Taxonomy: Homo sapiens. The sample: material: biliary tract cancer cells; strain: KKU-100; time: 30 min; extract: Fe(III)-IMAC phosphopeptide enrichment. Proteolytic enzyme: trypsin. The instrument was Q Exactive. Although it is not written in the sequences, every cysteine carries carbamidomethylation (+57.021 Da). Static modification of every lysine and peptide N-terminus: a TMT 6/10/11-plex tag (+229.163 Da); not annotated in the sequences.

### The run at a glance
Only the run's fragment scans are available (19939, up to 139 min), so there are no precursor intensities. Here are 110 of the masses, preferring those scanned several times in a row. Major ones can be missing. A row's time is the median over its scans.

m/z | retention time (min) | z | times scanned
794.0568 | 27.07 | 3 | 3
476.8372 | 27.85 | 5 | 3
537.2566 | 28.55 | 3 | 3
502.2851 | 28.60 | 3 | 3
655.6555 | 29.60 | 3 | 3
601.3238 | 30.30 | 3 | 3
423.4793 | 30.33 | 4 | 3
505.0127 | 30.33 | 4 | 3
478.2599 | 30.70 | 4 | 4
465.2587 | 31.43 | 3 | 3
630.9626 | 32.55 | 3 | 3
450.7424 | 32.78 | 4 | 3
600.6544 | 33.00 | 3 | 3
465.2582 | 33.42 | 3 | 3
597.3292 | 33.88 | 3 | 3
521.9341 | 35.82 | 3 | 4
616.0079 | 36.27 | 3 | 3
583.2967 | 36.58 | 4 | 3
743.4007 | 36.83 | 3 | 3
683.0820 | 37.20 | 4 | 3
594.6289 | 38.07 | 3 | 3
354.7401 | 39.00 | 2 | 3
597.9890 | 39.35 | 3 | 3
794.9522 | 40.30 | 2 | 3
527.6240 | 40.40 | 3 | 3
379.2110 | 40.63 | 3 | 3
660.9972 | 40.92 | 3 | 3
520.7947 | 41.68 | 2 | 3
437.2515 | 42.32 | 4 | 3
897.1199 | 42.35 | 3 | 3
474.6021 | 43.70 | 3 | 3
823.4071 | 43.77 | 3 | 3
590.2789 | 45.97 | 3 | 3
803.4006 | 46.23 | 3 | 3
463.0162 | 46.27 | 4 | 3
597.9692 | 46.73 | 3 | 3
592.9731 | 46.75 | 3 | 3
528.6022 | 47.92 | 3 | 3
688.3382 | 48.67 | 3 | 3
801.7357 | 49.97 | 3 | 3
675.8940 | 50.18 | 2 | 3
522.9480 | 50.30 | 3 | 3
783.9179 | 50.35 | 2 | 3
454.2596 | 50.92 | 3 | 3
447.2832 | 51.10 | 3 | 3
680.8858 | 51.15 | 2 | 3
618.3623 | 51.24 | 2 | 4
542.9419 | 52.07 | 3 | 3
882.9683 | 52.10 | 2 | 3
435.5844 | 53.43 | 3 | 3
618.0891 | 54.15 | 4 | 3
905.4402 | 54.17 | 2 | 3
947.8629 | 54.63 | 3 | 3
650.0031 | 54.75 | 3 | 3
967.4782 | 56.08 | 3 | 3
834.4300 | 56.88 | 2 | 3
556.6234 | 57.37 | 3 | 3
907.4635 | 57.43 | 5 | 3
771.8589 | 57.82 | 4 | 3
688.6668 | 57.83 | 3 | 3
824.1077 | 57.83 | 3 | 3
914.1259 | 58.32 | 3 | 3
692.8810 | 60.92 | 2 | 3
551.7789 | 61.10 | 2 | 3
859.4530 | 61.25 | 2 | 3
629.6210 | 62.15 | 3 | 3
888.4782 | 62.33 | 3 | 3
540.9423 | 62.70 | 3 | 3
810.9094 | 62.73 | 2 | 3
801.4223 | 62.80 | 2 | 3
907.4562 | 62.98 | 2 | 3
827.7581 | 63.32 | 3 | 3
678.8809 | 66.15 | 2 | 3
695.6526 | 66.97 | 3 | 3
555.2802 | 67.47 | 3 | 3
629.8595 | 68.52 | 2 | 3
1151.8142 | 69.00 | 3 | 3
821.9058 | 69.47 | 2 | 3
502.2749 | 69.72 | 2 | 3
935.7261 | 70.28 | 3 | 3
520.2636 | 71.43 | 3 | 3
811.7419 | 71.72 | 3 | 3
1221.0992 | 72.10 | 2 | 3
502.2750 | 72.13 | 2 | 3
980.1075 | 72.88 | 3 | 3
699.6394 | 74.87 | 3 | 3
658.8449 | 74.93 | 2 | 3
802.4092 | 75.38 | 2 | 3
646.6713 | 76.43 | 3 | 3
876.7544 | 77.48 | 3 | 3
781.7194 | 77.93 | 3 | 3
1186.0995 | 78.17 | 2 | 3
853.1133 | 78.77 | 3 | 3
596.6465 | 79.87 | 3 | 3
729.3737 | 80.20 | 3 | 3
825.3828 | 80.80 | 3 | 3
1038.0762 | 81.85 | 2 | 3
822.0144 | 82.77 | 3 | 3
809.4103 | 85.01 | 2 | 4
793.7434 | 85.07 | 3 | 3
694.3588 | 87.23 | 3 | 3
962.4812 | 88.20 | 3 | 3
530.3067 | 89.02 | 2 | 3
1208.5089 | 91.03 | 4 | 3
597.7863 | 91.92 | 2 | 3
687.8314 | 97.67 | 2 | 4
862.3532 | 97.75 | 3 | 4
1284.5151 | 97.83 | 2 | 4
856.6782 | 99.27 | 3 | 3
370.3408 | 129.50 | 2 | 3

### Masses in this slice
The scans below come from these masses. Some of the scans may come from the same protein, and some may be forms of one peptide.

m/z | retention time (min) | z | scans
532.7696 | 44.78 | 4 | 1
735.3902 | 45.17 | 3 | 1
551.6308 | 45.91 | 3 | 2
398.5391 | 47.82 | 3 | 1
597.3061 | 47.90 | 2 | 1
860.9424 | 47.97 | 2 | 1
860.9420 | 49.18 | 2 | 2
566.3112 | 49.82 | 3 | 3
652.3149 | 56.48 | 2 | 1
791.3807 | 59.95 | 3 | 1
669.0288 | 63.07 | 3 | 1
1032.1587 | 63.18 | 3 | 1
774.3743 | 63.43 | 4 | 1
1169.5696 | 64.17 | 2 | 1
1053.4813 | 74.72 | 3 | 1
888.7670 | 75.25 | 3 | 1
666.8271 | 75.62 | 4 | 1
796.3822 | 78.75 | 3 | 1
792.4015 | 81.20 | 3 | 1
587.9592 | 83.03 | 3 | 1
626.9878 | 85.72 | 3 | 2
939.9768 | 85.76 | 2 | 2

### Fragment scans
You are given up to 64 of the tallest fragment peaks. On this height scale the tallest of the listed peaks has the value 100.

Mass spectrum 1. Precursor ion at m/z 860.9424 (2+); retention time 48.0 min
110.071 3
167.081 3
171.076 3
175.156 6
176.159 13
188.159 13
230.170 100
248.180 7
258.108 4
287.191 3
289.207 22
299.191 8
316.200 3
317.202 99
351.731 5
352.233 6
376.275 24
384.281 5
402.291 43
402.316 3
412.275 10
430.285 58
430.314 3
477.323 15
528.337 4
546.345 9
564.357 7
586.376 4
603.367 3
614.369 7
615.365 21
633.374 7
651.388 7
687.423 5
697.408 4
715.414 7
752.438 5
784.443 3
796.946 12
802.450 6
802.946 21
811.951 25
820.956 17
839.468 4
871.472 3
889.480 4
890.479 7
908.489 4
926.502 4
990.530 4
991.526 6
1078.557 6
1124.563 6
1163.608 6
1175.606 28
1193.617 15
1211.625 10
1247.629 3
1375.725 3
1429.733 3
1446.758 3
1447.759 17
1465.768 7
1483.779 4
Annotated peaks: 376.275 y1 +K; 477.323 y2 +T; 564.357 y3 +S; 651.388 y4 +S; 752.438 y5 +T; 839.468 y6 +S; 317.202 b1 +S; 430.285 b2 +L; 614.369 b4 +PS; 715.414 b5 +T; 546.345 y3-H2O; 633.374 y4-H2O; 908.489 y7-H3PO4; 1193.617 y10-H3PO4; 412.275 b2-H2O; 697.408 b5-H2O; 784.443 b6-H3PO4; 871.472 b7-H3PO4; 1247.629 b11-H3PO4; 289.207 a1; 402.291 a2; 586.376 a4; 687.423 a5; 811.951 prec-H3PO4^2; 230.170 tag ion
Hits:
  SLPSTS[+79.9663]STSSTK | very weak, 30%
  SLPSTSS[+79.9663]TSSTK | very weak, 25%
  SLPST[+79.9663]SSTSSTK | very weak, 15%
  SLPSTSSTS[+79.9663]STK | very weak, 15%
The fragments leave the site open.
Protein: Nuclear factor 1 A-type (NFIA, Q12857)

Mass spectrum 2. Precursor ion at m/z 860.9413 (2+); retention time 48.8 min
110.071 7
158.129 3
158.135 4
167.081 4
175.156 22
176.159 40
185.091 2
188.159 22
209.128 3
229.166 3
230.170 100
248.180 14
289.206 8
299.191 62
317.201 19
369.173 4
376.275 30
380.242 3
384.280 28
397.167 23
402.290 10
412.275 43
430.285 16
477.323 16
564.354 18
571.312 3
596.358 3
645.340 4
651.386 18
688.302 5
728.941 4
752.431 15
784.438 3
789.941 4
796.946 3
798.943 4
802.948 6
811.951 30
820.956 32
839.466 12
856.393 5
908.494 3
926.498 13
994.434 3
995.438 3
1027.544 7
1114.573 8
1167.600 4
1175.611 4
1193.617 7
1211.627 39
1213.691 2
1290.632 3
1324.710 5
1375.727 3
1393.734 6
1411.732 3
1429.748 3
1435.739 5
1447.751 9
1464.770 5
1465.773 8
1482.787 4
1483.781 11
Annotated peaks: 376.275 y1 +K; 477.323 y2 +T; 564.354 y3 +S; 651.386 y4 +S; 752.431 y5 +T; 839.466 y6 +S; 926.498 y7 +S; 1027.544 y8 +T; 1114.573 y9 +S; 1211.627 y10 +P; 1324.710 y11 +L; 397.167 b1 +S[+79.9663]; 908.494 y7-H2O; 1193.617 y10-H2O; 412.275 b2-H3PO4; 596.358 b4-H3PO4; 784.438 b6-H3PO4; 369.173 a1; 811.951 prec-H3PO4^2; 230.170 tag ion
Hits:
  S[+79.9663]LPSTSSTSSTK | very strong, 99%
Protein: Nuclear factor 1 A-type (NFIA, Q12857)

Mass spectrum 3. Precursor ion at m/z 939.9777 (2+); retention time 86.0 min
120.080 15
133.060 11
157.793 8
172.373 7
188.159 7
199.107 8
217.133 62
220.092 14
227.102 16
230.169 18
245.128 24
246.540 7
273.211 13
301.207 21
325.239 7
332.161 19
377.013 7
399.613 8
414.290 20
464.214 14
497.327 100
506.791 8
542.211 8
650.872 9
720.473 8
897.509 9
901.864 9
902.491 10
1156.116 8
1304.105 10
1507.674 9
Annotated peaks: 133.060 y1 +N; 220.092 y2 +S; 464.214 y4 +PF; 301.207 b1 +A; 414.290 b2 +I; 902.491 b6; 497.327 b3-H3PO4; 273.211 a1; 199.107 internal PE-CO; 217.133 internal PF-CO; 227.102 internal PE; 245.128 internal PF; 332.161 internal PFS; 120.080 F immonium; 230.169 tag ion
Hits:
  AIT[+79.9663]PPLPESTVPFSN | very strong, 98%
Protein: A-kinase anchor protein 1, mitochondrial (AKAP1, Q92667)

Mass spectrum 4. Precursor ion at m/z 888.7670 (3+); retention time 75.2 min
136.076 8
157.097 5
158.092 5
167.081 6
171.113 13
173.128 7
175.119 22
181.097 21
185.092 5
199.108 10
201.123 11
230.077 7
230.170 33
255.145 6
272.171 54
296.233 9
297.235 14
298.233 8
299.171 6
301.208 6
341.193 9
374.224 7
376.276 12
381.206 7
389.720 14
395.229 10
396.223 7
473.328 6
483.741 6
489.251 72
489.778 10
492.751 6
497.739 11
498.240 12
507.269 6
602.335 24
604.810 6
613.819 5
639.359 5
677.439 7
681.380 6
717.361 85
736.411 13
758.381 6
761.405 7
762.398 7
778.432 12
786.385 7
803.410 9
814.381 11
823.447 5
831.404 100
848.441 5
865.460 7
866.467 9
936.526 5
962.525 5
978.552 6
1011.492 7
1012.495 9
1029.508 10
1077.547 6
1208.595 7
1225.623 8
Annotated peaks: 175.119 y1 +R; 272.171 y2 +P; 374.224 b2 +GS; 489.251 b3 +D; 602.335 b4 +I; 717.361 b5 +D; 831.404 b6 +N; 1029.508 b8 +PT; 158.092 y1-NH3; 255.145 y2-NH3; 341.193 y3-H3PO4; 681.380 y6-H3PO4; 778.432 y7-H3PO4; 389.720 y7-H3PO4^2; 865.460 y8-H3PO4; 978.552 y9-H3PO4; 489.778 y9-H3PO4^2; 814.381 b6-NH3; 1011.492 b8-H2O; 1225.623 b10-H2O; 803.410 a6; 157.097 internal SP-CO; 167.081 internal SP-H2O; 171.113 internal PT-CO; 173.128 internal TV-CO; 181.097 internal PT-H2O; 185.092 internal SP; 199.108 internal PT; 201.123 internal TV; 230.077 internal DN; 395.229 internal ISPP; 230.170 tag ion; 1012.495 b8-H2O iso1
Hits:
  GSDIDNPTLTVMDISPPSRS[+79.9663]PR | strong, 95%
Protein: Mitogen-activated protein kinase kinase kinase 2 (MAP3K2, Q9Y2U5)

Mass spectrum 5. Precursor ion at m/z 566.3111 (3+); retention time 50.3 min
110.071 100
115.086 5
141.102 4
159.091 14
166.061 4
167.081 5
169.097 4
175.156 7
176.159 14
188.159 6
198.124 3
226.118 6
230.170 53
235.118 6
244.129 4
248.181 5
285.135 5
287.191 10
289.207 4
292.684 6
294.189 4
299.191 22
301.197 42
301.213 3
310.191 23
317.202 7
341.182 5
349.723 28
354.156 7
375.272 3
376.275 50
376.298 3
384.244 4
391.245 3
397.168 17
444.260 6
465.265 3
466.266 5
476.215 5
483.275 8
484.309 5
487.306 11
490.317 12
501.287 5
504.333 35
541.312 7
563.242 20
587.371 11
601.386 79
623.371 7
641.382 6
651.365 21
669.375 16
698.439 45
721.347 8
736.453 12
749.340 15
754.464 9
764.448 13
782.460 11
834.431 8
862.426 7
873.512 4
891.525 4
Annotated peaks: 376.275 y1 +K; 504.333 y2 +Q; 601.386 y3 +P; 301.197 y3^2; 698.439 y4 +P; 349.723 y4^2; 397.168 b1 +S[+79.9663]; 749.340 b5; 862.426 b6 +L; 487.306 y2-NH3; 292.684 y3-NH3^2; 476.215 b2-H2O; 483.275 b3-H3PO4; 563.242 b3-H2O; 651.365 b5-H3PO4; 764.448 b6-H3PO4; 721.347 a5; 834.431 a6; 141.102 internal PA-CO; 169.097 internal PA; 198.124 internal PQ-CO; 226.118 internal PQ; 235.118 internal HP; 466.266 internal PSPAL; 110.071 H immonium; 230.170 tag ion
Hits:
  S[+79.9663]PSPALHPPQK | strong, 95%
Protein: 3'-5' RNA helicase YTHDC2 (YTHDC2, Q9H6S0)

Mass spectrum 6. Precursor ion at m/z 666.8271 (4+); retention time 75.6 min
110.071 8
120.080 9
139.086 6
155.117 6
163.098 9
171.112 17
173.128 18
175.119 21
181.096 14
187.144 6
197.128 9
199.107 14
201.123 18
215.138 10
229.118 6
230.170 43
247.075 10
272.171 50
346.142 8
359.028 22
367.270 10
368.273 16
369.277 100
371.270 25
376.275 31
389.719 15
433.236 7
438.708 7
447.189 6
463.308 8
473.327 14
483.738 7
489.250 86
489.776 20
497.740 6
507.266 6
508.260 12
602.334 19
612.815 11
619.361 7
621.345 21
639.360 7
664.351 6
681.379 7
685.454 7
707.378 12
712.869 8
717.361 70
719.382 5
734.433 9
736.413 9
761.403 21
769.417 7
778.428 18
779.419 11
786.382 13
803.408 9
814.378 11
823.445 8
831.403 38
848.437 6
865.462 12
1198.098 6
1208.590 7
The same neutral mass as scan 4, at another charge and at about the same time. The peaks in common include that scan's b3, b4, b5, b6, y1 and y2.
Annotated peaks: 175.119 y1 +R; 272.171 y2 +P; 438.708 y7^2; 489.250 b3 +GSD; 602.334 b4 +I; 717.361 b5 +D; 831.403 b6 +N; 681.379 y6-H3PO4; 778.428 y7-H3PO4; 389.719 y7-H3PO4^2; 865.462 y8-H3PO4; 433.236 y8-H3PO4^2; 489.776 y9-H3PO4^2; 612.815 y11-H3PO4^2; 712.869 y13-H3PO4^2; 769.417 y14-H3PO4^2; 814.378 b6-NH3; 803.408 a6; 346.142 internal VMD; 447.189 internal TVMD; 230.170 tag ion
Hits:
  GSDIDNPTLTVMDISPPSRS[+79.9663]PR | strong, 90%
  GSDIDNPTLTVMDISPPS[+79.9663]RSPR | very weak, 10%
The fragments leave the site open.
Protein: Mitogen-activated protein kinase kinase kinase 2 (MAP3K2, Q9Y2U5)

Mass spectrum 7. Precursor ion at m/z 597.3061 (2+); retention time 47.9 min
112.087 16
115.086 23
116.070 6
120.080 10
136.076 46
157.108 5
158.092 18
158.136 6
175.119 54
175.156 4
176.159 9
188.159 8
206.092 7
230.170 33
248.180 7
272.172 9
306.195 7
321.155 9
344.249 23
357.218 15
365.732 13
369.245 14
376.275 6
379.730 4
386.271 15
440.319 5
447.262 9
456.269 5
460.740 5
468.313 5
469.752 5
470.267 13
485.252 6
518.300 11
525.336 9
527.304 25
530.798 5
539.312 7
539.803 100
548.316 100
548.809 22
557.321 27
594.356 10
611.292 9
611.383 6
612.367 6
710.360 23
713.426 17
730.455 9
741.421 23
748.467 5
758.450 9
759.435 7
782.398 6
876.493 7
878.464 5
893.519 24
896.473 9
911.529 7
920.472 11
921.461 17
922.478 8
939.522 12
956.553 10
Annotated peaks: 175.119 y1 +R; 485.252 y3 +FY; 386.271 b1 +R; 157.108 y1-H2O; 158.092 y1-NH3; 321.155 y2-NH3; 611.292 y5-H3PO4; 710.360 y6-H3PO4; 468.313 b2-NH3; 525.336 b3-NH3; 611.383 b4-H3PO4; 306.195 b4-H3PO4^2; 758.450 b5-H3PO4; 379.730 b5-H3PO4^2; 548.316 prec-H3PO4^2; 112.087 R-NH3 immonium; 120.080 F immonium; 136.076 Y immonium; 230.170 tag ion
Hits:
  RVGS[+79.9663]FYR | very strong, 99%
Protein: Cyclin-dependent kinase-like 5 (CDKL5, O76039)

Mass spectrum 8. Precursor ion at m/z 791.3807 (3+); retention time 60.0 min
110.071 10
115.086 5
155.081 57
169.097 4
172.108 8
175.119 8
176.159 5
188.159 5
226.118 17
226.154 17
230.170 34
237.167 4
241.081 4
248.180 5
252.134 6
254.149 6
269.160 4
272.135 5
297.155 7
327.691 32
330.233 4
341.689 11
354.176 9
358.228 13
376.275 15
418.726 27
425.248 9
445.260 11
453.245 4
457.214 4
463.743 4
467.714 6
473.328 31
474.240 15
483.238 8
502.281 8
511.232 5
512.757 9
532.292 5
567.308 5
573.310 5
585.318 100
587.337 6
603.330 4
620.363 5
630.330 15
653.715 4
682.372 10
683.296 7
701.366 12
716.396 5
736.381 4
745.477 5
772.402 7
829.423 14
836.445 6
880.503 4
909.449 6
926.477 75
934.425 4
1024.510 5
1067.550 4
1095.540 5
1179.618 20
Annotated peaks: 175.119 y1 +R; 474.240 y6; 573.310 y7 +V; 630.330 y8 +G; 701.366 y9 +A; 772.402 y10 +A; 829.423 y11 +G; 926.477 y12 +P; 463.743 y12^2; 1179.618 y15 +PGV; 358.228 b1 +Q; 445.260 b2 +S; 502.281 b3 +G; 683.296 b4 +T[+79.9663]; 934.425 b7 +PPG; 272.135 y3-NH3; 457.214 y6-NH3; 909.449 y12-NH3; 585.318 b4-H3PO4; 682.372 b5-H3PO4; 836.445 b7-H3PO4; 1024.510 b9-H3PO4; 1095.540 b10-H3PO4; 330.233 a1; 155.081 internal PG; 169.097 internal AP; 226.118 internal GAP; 252.134 internal PPG; 254.149 internal PGV; 297.155 internal PGAA; 354.176 internal PGAAG; 453.245 internal PGAAGV; 511.232 internal PPGMGA; 230.170 tag ion
Hits:
  QSGT[+79.9663]PPGMGAPGVPGAAGVGGAGGR | very strong, 99%
Protein: RAB11-binding protein RELCH (RELCH, Q9P260)

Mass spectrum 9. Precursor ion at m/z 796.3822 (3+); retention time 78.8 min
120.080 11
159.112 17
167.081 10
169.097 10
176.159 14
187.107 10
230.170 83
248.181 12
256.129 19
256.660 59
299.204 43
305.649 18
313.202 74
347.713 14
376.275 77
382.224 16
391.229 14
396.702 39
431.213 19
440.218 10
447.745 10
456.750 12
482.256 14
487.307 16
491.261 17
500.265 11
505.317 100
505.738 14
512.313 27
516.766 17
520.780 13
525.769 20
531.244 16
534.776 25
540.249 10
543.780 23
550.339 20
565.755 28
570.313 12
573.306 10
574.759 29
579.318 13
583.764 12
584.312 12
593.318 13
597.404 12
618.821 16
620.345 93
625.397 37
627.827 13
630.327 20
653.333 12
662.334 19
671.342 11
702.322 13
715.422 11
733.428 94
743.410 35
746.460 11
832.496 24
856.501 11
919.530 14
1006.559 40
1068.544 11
Annotated peaks: 376.275 y1 +K; 505.317 y2 +E; 620.345 y3 +D; 733.428 y4 +L; 832.496 y5 +V; 919.530 y6 +S; 1006.559 y7 +S; 305.649 b3^2 +RGS[+79.9663]; 487.307 y2-H2O; 715.422 y4-H2O; 512.313 b3-H3PO4; 256.660 b3-H3PO4^2; 625.397 b4-H3PO4; 313.202 b4-H3PO4^2; 396.702 b5-H3PO4^2; 440.218 b6-H3PO4^2; 505.738 b7-H3PO4^2; 159.112 internal SV-CO; 169.097 internal SV-H2O; 187.107 internal SV; 230.170 tag ion
Hits:
  RGS[+79.9663]IS[+79.9663]SMSSVSSVLDEK | strong, 90%
  RGS[+79.9663]ISS[+79.9663]MSSVSSVLDEK | very weak, 10%
The fragments leave the site open.
Protein: Rabenosyn-5 (RBSN, Q9H1K0)

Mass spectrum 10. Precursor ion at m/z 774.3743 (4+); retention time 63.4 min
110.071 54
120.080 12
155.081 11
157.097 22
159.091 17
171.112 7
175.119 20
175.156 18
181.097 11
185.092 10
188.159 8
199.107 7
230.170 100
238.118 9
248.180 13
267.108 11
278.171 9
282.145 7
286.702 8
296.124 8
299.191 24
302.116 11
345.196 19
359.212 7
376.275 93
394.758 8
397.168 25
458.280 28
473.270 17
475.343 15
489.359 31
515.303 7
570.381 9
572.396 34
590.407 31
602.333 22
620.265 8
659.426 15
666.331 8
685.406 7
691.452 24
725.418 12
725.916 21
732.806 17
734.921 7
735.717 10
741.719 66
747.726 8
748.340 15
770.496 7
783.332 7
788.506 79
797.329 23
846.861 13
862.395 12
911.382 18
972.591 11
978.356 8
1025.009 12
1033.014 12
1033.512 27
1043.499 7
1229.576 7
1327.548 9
Annotated peaks: 376.275 y1 +K; 489.359 y2 +L; 590.407 y3 +T; 691.452 y4 +T; 788.506 y5 +P; 394.758 y5^2; 972.591 y7 +PS; 397.168 b1 +S[+79.9663]; 1327.548 b11; 732.806 b12^2 +H; 797.329 b13^2 +E; 846.861 b14^2 +V; 911.382 b15^2 +E; 572.396 y3-H2O; 286.702 y3-H2O^2; 770.496 y5-H2O; 620.265 b4-H2O; 1043.499 b10-H3PO4; 1229.576 b11-H3PO4; 748.340 b13-H3PO4^2; 862.395 b15-H3PO4^2; 155.081 internal PG; 157.097 internal PS-CO; 171.112 internal PT-CO; 181.097 internal PT-H2O; 185.092 internal PS; 199.107 internal PT; 267.108 internal HE; 282.145 internal PSP; 302.116 internal PGM[+15.9949]; 110.071 H immonium; 159.091 W immonium; 230.170 tag ion
Hits:
  S[+79.9663]PGSGSQSSGWHEVEPGM[+15.9949]PSPTTLK | very strong, 99%
Protein: Nuclear factor 1 A-type (NFIA, Q12857)

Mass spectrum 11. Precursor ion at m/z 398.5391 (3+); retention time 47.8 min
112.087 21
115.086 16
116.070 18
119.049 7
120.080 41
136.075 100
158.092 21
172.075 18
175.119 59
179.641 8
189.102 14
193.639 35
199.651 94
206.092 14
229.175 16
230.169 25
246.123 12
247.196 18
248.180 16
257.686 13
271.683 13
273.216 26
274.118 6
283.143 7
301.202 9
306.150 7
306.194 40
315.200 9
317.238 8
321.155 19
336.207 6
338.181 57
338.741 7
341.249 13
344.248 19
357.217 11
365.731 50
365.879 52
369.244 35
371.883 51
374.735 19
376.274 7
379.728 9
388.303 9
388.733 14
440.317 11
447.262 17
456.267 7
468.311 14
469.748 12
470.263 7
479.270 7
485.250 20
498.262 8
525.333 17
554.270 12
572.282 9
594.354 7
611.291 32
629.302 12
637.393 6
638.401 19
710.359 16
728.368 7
Annotated peaks: 175.119 y1 +R; 338.181 y2 +Y; 485.250 y3 +F; 193.639 b1^2 +R; 271.683 b3^2 +VG; 158.092 y1-NH3; 321.155 y2-NH3; 554.270 y4-H3PO4; 611.291 y5-H3PO4; 306.150 y5-H3PO4^2; 710.359 y6-H3PO4; 468.311 b2-NH3; 525.333 b3-NH3; 306.194 b4-H3PO4^2; 379.728 b5-H3PO4^2; 365.879 prec-H3PO4^3; 112.087 R-NH3 immonium; 120.080 F immonium; 136.075 Y immonium; 230.169 tag ion
Hits:
  RVGS[+79.9663]FYR | very strong, 99%
Protein: Cyclin-dependent kinase-like 5 (CDKL5, O76039)

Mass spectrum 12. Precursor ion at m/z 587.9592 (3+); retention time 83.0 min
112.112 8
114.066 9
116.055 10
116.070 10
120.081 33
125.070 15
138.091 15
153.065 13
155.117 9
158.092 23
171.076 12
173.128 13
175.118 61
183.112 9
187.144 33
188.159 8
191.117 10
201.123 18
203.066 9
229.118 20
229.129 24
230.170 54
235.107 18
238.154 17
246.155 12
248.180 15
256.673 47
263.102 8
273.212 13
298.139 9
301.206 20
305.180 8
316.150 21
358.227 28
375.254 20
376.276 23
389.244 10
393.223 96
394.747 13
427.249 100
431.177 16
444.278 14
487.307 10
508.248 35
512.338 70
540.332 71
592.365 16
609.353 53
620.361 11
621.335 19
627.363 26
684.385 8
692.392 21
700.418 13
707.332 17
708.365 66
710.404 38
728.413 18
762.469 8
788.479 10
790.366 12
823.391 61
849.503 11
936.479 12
Annotated peaks: 175.118 y1 +R; 246.155 y2 +A; 393.223 y3 +F; 508.248 y4 +D; 621.335 y5 +L; 708.365 y6 +S; 823.391 y7 +D; 936.479 y8 +L; 301.206 b1 +A; 358.227 b2 +G; 158.092 y1-NH3; 229.129 y2-NH3; 427.249 b3-H3PO4; 540.332 b4-H3PO4; 627.363 b5-H3PO4; 707.332 b5-H2O; 728.413 b6-H3PO4; 273.212 a1; 173.128 internal IS-CO; 183.112 internal IS-H2O; 201.123 internal IS; 203.066 internal DS; 229.118 internal LD; 235.107 internal DF-CO; 263.102 internal DF; 298.139 internal LDS-H2O; 316.150 internal LDS; 431.177 internal DSLD; 120.081 F immonium; 230.170 tag ion
Hits:
  AGS[+79.9663]ISTLDSLDFAR | very strong, 99%
Protein: RAB11-binding protein RELCH (RELCH, Q9P260)

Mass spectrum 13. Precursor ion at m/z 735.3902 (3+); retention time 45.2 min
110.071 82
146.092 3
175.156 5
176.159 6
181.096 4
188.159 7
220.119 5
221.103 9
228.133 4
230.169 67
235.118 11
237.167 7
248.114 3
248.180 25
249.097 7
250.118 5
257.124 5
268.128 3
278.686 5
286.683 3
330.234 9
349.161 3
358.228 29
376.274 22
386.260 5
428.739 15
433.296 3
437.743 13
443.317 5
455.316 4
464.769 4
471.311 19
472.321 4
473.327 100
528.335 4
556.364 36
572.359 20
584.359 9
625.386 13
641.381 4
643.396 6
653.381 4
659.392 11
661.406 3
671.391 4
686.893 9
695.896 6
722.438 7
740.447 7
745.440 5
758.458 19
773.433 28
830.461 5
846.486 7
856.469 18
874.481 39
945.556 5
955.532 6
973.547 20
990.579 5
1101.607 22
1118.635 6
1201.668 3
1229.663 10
Annotated peaks: 376.274 y1 +K; 473.327 y2 +P; 237.167 y2^2; 358.228 b1 +Q; 471.311 b2 +L; 572.359 b3 +T; 659.392 b4 +S; 773.433 b5 +N; 874.481 b6 +T; 973.547 b7 +V; 1101.607 b8 +Q; 1229.663 b9 +Q; 455.316 y2-H2O; 556.364 y3-H3PO4; 278.686 y3-H3PO4^2; 643.396 y4-H3PO4; 740.447 y5-H3PO4; 641.381 b4-H2O; 856.469 b6-H2O; 955.532 b7-H2O; 330.234 a1; 443.317 a2; 745.440 a5; 846.486 a6; 945.556 a7; 1201.668 a9; 228.133 internal VQ; 235.118 internal HP; 257.124 internal QQ; 110.071 H immonium; 230.169 tag ion
Hits:
  QLTSNTVQQHPST[+79.9663]PK | very strong, 98%
Protein: Nuclear factor of activated T-cells 5 (NFAT5, O94916)

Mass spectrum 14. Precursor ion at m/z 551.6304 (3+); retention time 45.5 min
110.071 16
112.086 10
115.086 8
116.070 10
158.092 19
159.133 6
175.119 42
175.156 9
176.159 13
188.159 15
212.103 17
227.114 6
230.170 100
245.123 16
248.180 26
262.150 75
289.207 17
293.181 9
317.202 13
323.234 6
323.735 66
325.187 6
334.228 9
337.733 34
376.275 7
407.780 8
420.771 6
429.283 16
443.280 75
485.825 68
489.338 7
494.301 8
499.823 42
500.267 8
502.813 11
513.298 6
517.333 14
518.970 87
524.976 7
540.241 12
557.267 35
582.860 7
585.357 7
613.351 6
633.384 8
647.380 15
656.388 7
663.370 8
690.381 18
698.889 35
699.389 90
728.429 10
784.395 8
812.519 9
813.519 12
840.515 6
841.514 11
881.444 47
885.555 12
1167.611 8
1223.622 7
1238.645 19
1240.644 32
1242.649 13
Annotated peaks: 175.119 y1 +R; 262.150 y2 +S; 317.202 b1 +S; 337.733 b2^2 +K; 885.555 b4 +PN; 443.280 b4^2; 499.823 b5^2 +L; 158.092 y1-NH3; 245.123 y2-NH3; 557.267 y5-H3PO4; 784.395 y7-H3PO4; 881.444 y8-H3PO4; 582.860 b7-H3PO4^2; 647.380 b8-H3PO4^2; 289.207 a1; 518.970 prec-H3PO4^3; 325.187 internal PNL; 112.086 R-NH3 immonium; 230.170 tag ion
Hits:
  SKPNLPS[+79.9663]ESR | very strong, 99%
Protein: Serine/arginine-rich splicing factor 4 (SRSF4, Q08170)

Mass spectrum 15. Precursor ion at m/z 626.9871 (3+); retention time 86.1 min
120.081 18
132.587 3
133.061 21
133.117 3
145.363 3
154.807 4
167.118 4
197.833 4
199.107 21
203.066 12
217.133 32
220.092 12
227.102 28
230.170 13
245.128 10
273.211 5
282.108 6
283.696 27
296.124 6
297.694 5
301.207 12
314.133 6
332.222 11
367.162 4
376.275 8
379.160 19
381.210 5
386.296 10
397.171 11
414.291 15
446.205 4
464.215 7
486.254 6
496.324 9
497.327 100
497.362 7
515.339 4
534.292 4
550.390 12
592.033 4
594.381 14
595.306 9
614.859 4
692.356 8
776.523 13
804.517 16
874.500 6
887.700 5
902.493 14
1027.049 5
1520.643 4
Same neutral mass as scan 3, in a different charge state and at about the same time. Recurring here: that scan's b1, b2, b6, y1, y2 and y4.
Annotated peaks: 133.061 y1 +N; 220.092 y2 +S; 367.162 y3 +F; 464.215 y4 +P; 301.207 b1 +A; 414.291 b2 +I; 595.306 b3 +T[+79.9663]; 692.356 b4 +P; 902.493 b6 +PL; 203.066 y2-NH3; 446.205 y4-H2O; 497.327 b3-H3PO4; 594.381 b4-H3PO4; 804.517 b6-H3PO4; 273.211 a1; 386.296 a2; 874.500 a6; 199.107 internal PE-CO; 217.133 internal PF-CO; 227.102 internal PE; 245.128 internal PF; 296.124 internal PES-H2O; 314.133 internal PES; 534.292 internal PPLPE; 120.081 F immonium; 230.170 tag ion
Hits:
  AIT[+79.9663]PPLPESTVPFSN | very strong, 99%
Protein: A-kinase anchor protein 1, mitochondrial (AKAP1, Q92667)

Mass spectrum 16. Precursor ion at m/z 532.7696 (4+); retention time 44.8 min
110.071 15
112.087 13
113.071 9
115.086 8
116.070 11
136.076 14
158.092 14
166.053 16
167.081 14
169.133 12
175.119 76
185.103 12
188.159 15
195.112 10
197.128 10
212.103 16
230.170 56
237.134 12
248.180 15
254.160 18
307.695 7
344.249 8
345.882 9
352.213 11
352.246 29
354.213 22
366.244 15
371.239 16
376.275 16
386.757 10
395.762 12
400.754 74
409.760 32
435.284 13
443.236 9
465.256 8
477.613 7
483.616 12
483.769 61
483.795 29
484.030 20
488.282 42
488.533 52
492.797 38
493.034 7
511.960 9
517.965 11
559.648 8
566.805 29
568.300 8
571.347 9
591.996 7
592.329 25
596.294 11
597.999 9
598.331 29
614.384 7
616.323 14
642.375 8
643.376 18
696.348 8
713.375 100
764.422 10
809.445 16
Annotated peaks: 175.119 y1 +R; 371.239 y3 +PV; 616.323 y5 +NM; 713.375 y6 +P; 483.769 y8^2 +PR; 366.244 b3^2 +GSK; 158.092 y1-NH3; 354.213 y3-NH3; 696.348 y6-NH3; 566.805 y10-H3PO4^2; 400.754 b4-H3PO4^2; 465.256 internal PRPN; 596.294 internal PRPNM; 112.087 R-NH3 immonium; 230.170 tag ion
Hits:
  GSKS[+79.9663]PS[+79.9663]PRPNMPVR | very strong, 98%
Protein: 3'-5' RNA helicase YTHDC2 (YTHDC2, Q9H6S0)

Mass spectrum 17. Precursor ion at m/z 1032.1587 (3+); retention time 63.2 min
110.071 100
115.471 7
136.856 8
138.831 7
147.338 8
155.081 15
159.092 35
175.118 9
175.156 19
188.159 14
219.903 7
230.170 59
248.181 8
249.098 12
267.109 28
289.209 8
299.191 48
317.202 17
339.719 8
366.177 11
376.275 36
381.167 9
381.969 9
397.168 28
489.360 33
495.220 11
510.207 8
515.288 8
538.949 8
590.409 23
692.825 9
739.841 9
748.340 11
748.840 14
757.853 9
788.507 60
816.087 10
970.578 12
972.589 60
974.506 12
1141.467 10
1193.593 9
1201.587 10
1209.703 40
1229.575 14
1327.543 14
Same neutral mass as scan 10, at another charge and at about the same time. Shared peaks include that scan's b1, b11, y1, y2, y3, y5 and y7.
Annotated peaks: 376.275 y1 +K; 489.360 y2 +L; 590.409 y3 +T; 788.507 y5 +PT; 972.589 y7 +PS; 397.168 b1 +S[+79.9663]; 1141.467 b10; 1327.543 b11 +W; 1209.703 y10-CH4SO; 1229.575 b11-H3PO4; 748.340 b13-H3PO4^2; 155.081 internal PG; 249.098 internal HE-H2O; 267.109 internal HE; 366.177 internal HEV; 381.167 internal GWH; 495.220 internal HEVE; 510.207 internal GWHE; 110.071 H immonium; 159.092 W immonium; 230.170 tag ion; 748.840 b13-H3PO4^2 iso1
Hits:
  S[+79.9663]PGSGSQSSGWHEVEPGM[+15.9949]PSPTTLK | moderate, 75%
  SPGS[+79.9663]GSQSSGWHEVEPGM[+15.9949]PSPTTLK | very weak, 5%
The fragments leave the site open.
Protein: Nuclear factor 1 A-type (NFIA, Q12857), if the peptide is right

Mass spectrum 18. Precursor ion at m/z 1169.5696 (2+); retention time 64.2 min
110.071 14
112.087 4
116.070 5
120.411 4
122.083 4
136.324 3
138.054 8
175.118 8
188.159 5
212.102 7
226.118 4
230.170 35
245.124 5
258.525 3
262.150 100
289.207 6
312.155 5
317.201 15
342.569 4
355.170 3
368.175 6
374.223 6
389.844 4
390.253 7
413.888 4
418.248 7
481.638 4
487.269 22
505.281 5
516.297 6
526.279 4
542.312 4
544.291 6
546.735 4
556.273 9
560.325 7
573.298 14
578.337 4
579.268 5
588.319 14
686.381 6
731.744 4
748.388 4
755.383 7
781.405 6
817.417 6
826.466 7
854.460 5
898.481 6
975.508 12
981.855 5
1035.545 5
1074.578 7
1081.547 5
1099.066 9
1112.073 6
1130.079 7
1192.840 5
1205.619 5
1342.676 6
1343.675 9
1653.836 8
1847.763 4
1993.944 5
Annotated peaks: 175.118 y1 +R; 262.150 y2 +S; 573.298 y5 +PVD; 686.381 y6 +L; 975.508 y9 +STT; 1074.578 y10 +V; 1205.619 y11 +M; 1342.676 y12 +H; 317.201 b1 +S; 418.248 b2 +T; 505.281 b3 +S; 245.124 y2-NH3; 556.273 y5-NH3; 487.269 b3-H2O; 588.319 b4-H3PO4; 898.481 b7-H3PO4; 1035.545 b8-H3PO4; 289.207 a1; 390.253 a2; 212.102 internal PN; 312.155 internal PVD; 368.175 internal VHM; 579.268 internal PNVHM; 110.071 H immonium; 112.087 R-NH3 immonium; 230.170 tag ion; 1343.675 y12 iso1
Hits:
  STST[+79.9663]PNVHMVSTTLPVDSR | strong, 95%
Protein: RAF proto-oncogene serine/threonine-protein kinase (RAF1, P04049)

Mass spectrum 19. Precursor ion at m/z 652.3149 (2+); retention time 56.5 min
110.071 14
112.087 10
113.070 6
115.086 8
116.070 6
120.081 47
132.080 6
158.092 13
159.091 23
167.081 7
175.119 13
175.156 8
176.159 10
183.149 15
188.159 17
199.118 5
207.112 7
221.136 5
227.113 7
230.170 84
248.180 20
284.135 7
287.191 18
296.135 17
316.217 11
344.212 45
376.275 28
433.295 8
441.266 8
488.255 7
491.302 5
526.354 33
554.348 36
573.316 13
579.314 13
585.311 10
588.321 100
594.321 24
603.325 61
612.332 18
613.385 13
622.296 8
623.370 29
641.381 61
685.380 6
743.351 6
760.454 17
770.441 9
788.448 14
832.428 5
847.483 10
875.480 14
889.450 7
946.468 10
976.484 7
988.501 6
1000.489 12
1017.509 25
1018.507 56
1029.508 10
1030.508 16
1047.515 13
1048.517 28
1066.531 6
Annotated peaks: 175.119 y1 +R; 287.191 b1 +G; 344.212 b2 +G; 441.266 b3 +P; 554.348 b4 +I; 641.381 b5 +S; 788.448 b6 +F; 875.480 b7 +S; 158.092 y1-NH3; 623.370 b5-H2O; 770.441 b6-H2O; 316.217 a2; 526.354 a4; 613.385 a5; 760.454 a6; 847.483 a7; 603.325 prec-H3PO4^2; 112.087 R-NH3 immonium; 120.081 F immonium; 230.170 tag ion
Hits:
  GGPISFSSS[+79.9663]R | moderate, 65%
  GGPISFSS[+79.9663]SR | very weak, 30%
The fragments leave the site open.
Protein: Myosin-10 (MYH10, P35580)

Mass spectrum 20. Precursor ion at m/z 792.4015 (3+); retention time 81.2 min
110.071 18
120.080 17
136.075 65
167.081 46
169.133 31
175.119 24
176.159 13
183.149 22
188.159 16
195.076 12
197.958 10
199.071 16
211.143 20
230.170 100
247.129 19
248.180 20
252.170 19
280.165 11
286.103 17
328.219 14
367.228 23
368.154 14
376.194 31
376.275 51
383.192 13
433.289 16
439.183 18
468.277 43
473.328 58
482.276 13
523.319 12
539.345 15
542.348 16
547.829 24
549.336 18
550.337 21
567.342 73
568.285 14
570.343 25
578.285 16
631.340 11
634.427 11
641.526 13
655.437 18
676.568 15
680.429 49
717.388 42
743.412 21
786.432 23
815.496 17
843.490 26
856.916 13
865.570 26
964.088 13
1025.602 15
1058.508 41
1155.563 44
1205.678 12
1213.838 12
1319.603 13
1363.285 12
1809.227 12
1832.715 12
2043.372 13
Annotated peaks: 175.119 y1 +R; 376.194 y3 +NS; 717.388 y6 +LLD; 1058.508 y9 +PED; 1155.563 y10 +P; 578.285 y10^2; 367.228 b1 +H; 468.277 b2 +T; 567.342 b3 +V; 680.429 b4 +L; 843.490 b5 +Y; 549.336 b3-H2O; 1025.602 b7-H3PO4; 539.345 a3; 815.496 a5; 439.183 internal PPED; 110.071 H immonium; 136.075 Y immonium; 230.170 tag ion
Hits:
  HTVLYIS[+79.9663]PPPEDLLDNSR | very strong, 99%
Protein: Nuclear factor of activated T-cells 5 (NFAT5, O94916)

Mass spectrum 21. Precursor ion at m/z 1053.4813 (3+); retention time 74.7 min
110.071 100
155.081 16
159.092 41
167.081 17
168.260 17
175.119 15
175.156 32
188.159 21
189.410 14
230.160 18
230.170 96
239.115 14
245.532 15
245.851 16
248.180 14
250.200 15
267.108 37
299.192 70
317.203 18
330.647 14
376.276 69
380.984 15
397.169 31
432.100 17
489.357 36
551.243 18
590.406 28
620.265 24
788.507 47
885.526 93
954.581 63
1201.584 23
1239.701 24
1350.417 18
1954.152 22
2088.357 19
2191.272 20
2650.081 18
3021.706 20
Against scan 10, this peptide measures about 63.95 Da heavier. Recurring here: that scan's b1, y1, y2, y3 and y5.
Annotated peaks: 376.276 y1 +K; 489.357 y2 +L; 590.406 y3 +T; 788.507 y5 +PT; 397.169 b1 +S[+79.9663]; 551.243 b3 +PG; 954.581 y7-H3PO4; 1239.701 y10-H3PO4; 620.265 b4-H2O; 110.071 H immonium; 159.092 W immonium; 230.170 tag ion
Hits:
  S[+79.9663]PGSGSQSSGWHEVEPGMPS[+79.9663]PTTLK | strong, 90%
Protein: Nuclear factor 1 A-type (NFIA, Q12857)

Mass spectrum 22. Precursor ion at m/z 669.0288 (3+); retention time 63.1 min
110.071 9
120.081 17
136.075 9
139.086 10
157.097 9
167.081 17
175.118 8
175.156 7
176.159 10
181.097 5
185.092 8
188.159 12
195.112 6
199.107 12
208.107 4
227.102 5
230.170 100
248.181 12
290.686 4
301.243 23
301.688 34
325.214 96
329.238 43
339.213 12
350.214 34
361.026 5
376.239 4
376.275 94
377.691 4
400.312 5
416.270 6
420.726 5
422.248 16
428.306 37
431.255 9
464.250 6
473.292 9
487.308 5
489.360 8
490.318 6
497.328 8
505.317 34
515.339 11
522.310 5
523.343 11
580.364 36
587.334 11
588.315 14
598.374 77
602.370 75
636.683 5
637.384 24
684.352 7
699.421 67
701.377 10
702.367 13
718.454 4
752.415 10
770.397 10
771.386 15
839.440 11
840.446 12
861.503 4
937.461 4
Annotated peaks: 376.275 y1 +K; 505.317 y2 +E; 602.370 y3 +P; 301.688 y3^2; 699.421 y4 +P; 350.214 y4^2; 329.238 b1 +V; 428.306 b2 +V; 515.339 b3 +S; 487.308 y2-H2O; 497.328 b3-H2O; 598.374 b4-H3PO4; 301.243 a1; 400.312 a2; 157.097 internal PS-CO; 167.081 internal PS-H2O; 185.092 internal PS; 195.112 internal PP; 199.107 internal EP-CO; 227.102 internal EP; 230.170 tag ion
Hits:
  VVST[+79.9663]PPSVTEPPEK | strong, 90%
Protein: A-kinase anchor protein 1, mitochondrial (AKAP1, Q92667)

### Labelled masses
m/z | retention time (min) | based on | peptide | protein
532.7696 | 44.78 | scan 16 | GSKS[+79.9663]PS[+79.9663]PRPNMPVR | YTHDC2
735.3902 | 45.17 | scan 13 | QLTSNTVQQHPST[+79.9663]PK | NFAT5
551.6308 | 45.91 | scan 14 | SKPNLPS[+79.9663]ESR | SRSF4
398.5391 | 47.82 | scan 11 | RVGS[+79.9663]FYR | CDKL5
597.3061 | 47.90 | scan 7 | RVGS[+79.9663]FYR | CDKL5
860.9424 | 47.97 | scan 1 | SLPSTS[+79.9663]STSSTK (site uncertain) | NFIA
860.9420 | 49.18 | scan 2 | S[+79.9663]LPSTSSTSSTK | NFIA
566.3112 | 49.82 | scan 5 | S[+79.9663]PSPALHPPQK | YTHDC2
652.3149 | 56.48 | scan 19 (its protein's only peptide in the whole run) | GGPISFSSS[+79.9663]R (site uncertain) | MYH10 (rests on one peptide)
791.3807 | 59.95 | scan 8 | QSGT[+79.9663]PPGMGAPGVPGAAGVGGAGGR | RELCH
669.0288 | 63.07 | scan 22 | VVST[+79.9663]PPSVTEPPEK | AKAP1
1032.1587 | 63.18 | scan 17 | S[+79.9663]PGSGSQSSGWHEVEPGM[+15.9949]PSPTTLK (uncertain) | NFIA, if the peptide is right
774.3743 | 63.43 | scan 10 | S[+79.9663]PGSGSQSSGWHEVEPGM[+15.9949]PSPTTLK | NFIA
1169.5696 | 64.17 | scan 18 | STST[+79.9663]PNVHMVSTTLPVDSR | RAF1
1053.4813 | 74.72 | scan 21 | S[+79.9663]PGSGSQSSGWHEVEPGMPS[+79.9663]PTTLK | NFIA
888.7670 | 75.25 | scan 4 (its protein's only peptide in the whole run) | GSDIDNPTLTVMDISPPSRS[+79.9663]PR | MAP3K2 (rests on one peptide)
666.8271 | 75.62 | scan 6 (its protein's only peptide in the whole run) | GSDIDNPTLTVMDISPPSRS[+79.9663]PR (site uncertain) | MAP3K2 (rests on one peptide)
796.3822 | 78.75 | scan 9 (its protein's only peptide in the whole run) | RGS[+79.9663]IS[+79.9663]SMSSVSSVLDEK (site uncertain) | RBSN (rests on one peptide)
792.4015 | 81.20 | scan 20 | HTVLYIS[+79.9663]PPPEDLLDNSR | NFAT5
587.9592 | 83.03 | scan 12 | AGS[+79.9663]ISTLDSLDFAR | RELCH
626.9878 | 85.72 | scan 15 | AIT[+79.9663]PPLPESTVPFSN | AKAP1
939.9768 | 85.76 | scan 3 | AIT[+79.9663]PPLPESTVPFSN | AKAP1

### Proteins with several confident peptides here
- Scans 1, 2, 10 and 21: 2 peptides of Nuclear factor 1 A-type (NFIA, Q12857). These scans cover residues 265-276 and 300-324 of its 509 residues. Scan 17 may belong here too.
- Scans 3, 15 and 22: 2 peptides of A-kinase anchor protein 1, mitochondrial (AKAP1, Q92667). These scans cover residues 67-80 and 531-545 of its 903 residues.
- Scans 5 and 16: 2 peptides of 3'-5' RNA helicase YTHDC2 (YTHDC2, Q9H6S0). These scans cover residues 1221-1231 and 1276-1289 of its 1430 residues.
- Scans 8 and 12: 2 peptides of RAB11-binding protein RELCH (RELCH, Q9P260). These scans cover residues 140-164 and 178-191 of its 1216 residues.
- Scans 13 and 20: 2 peptides of Nuclear factor of activated T-cells 5 (NFAT5, O94916). These scans cover residues 123-137 and 139-156 of its 1531 residues.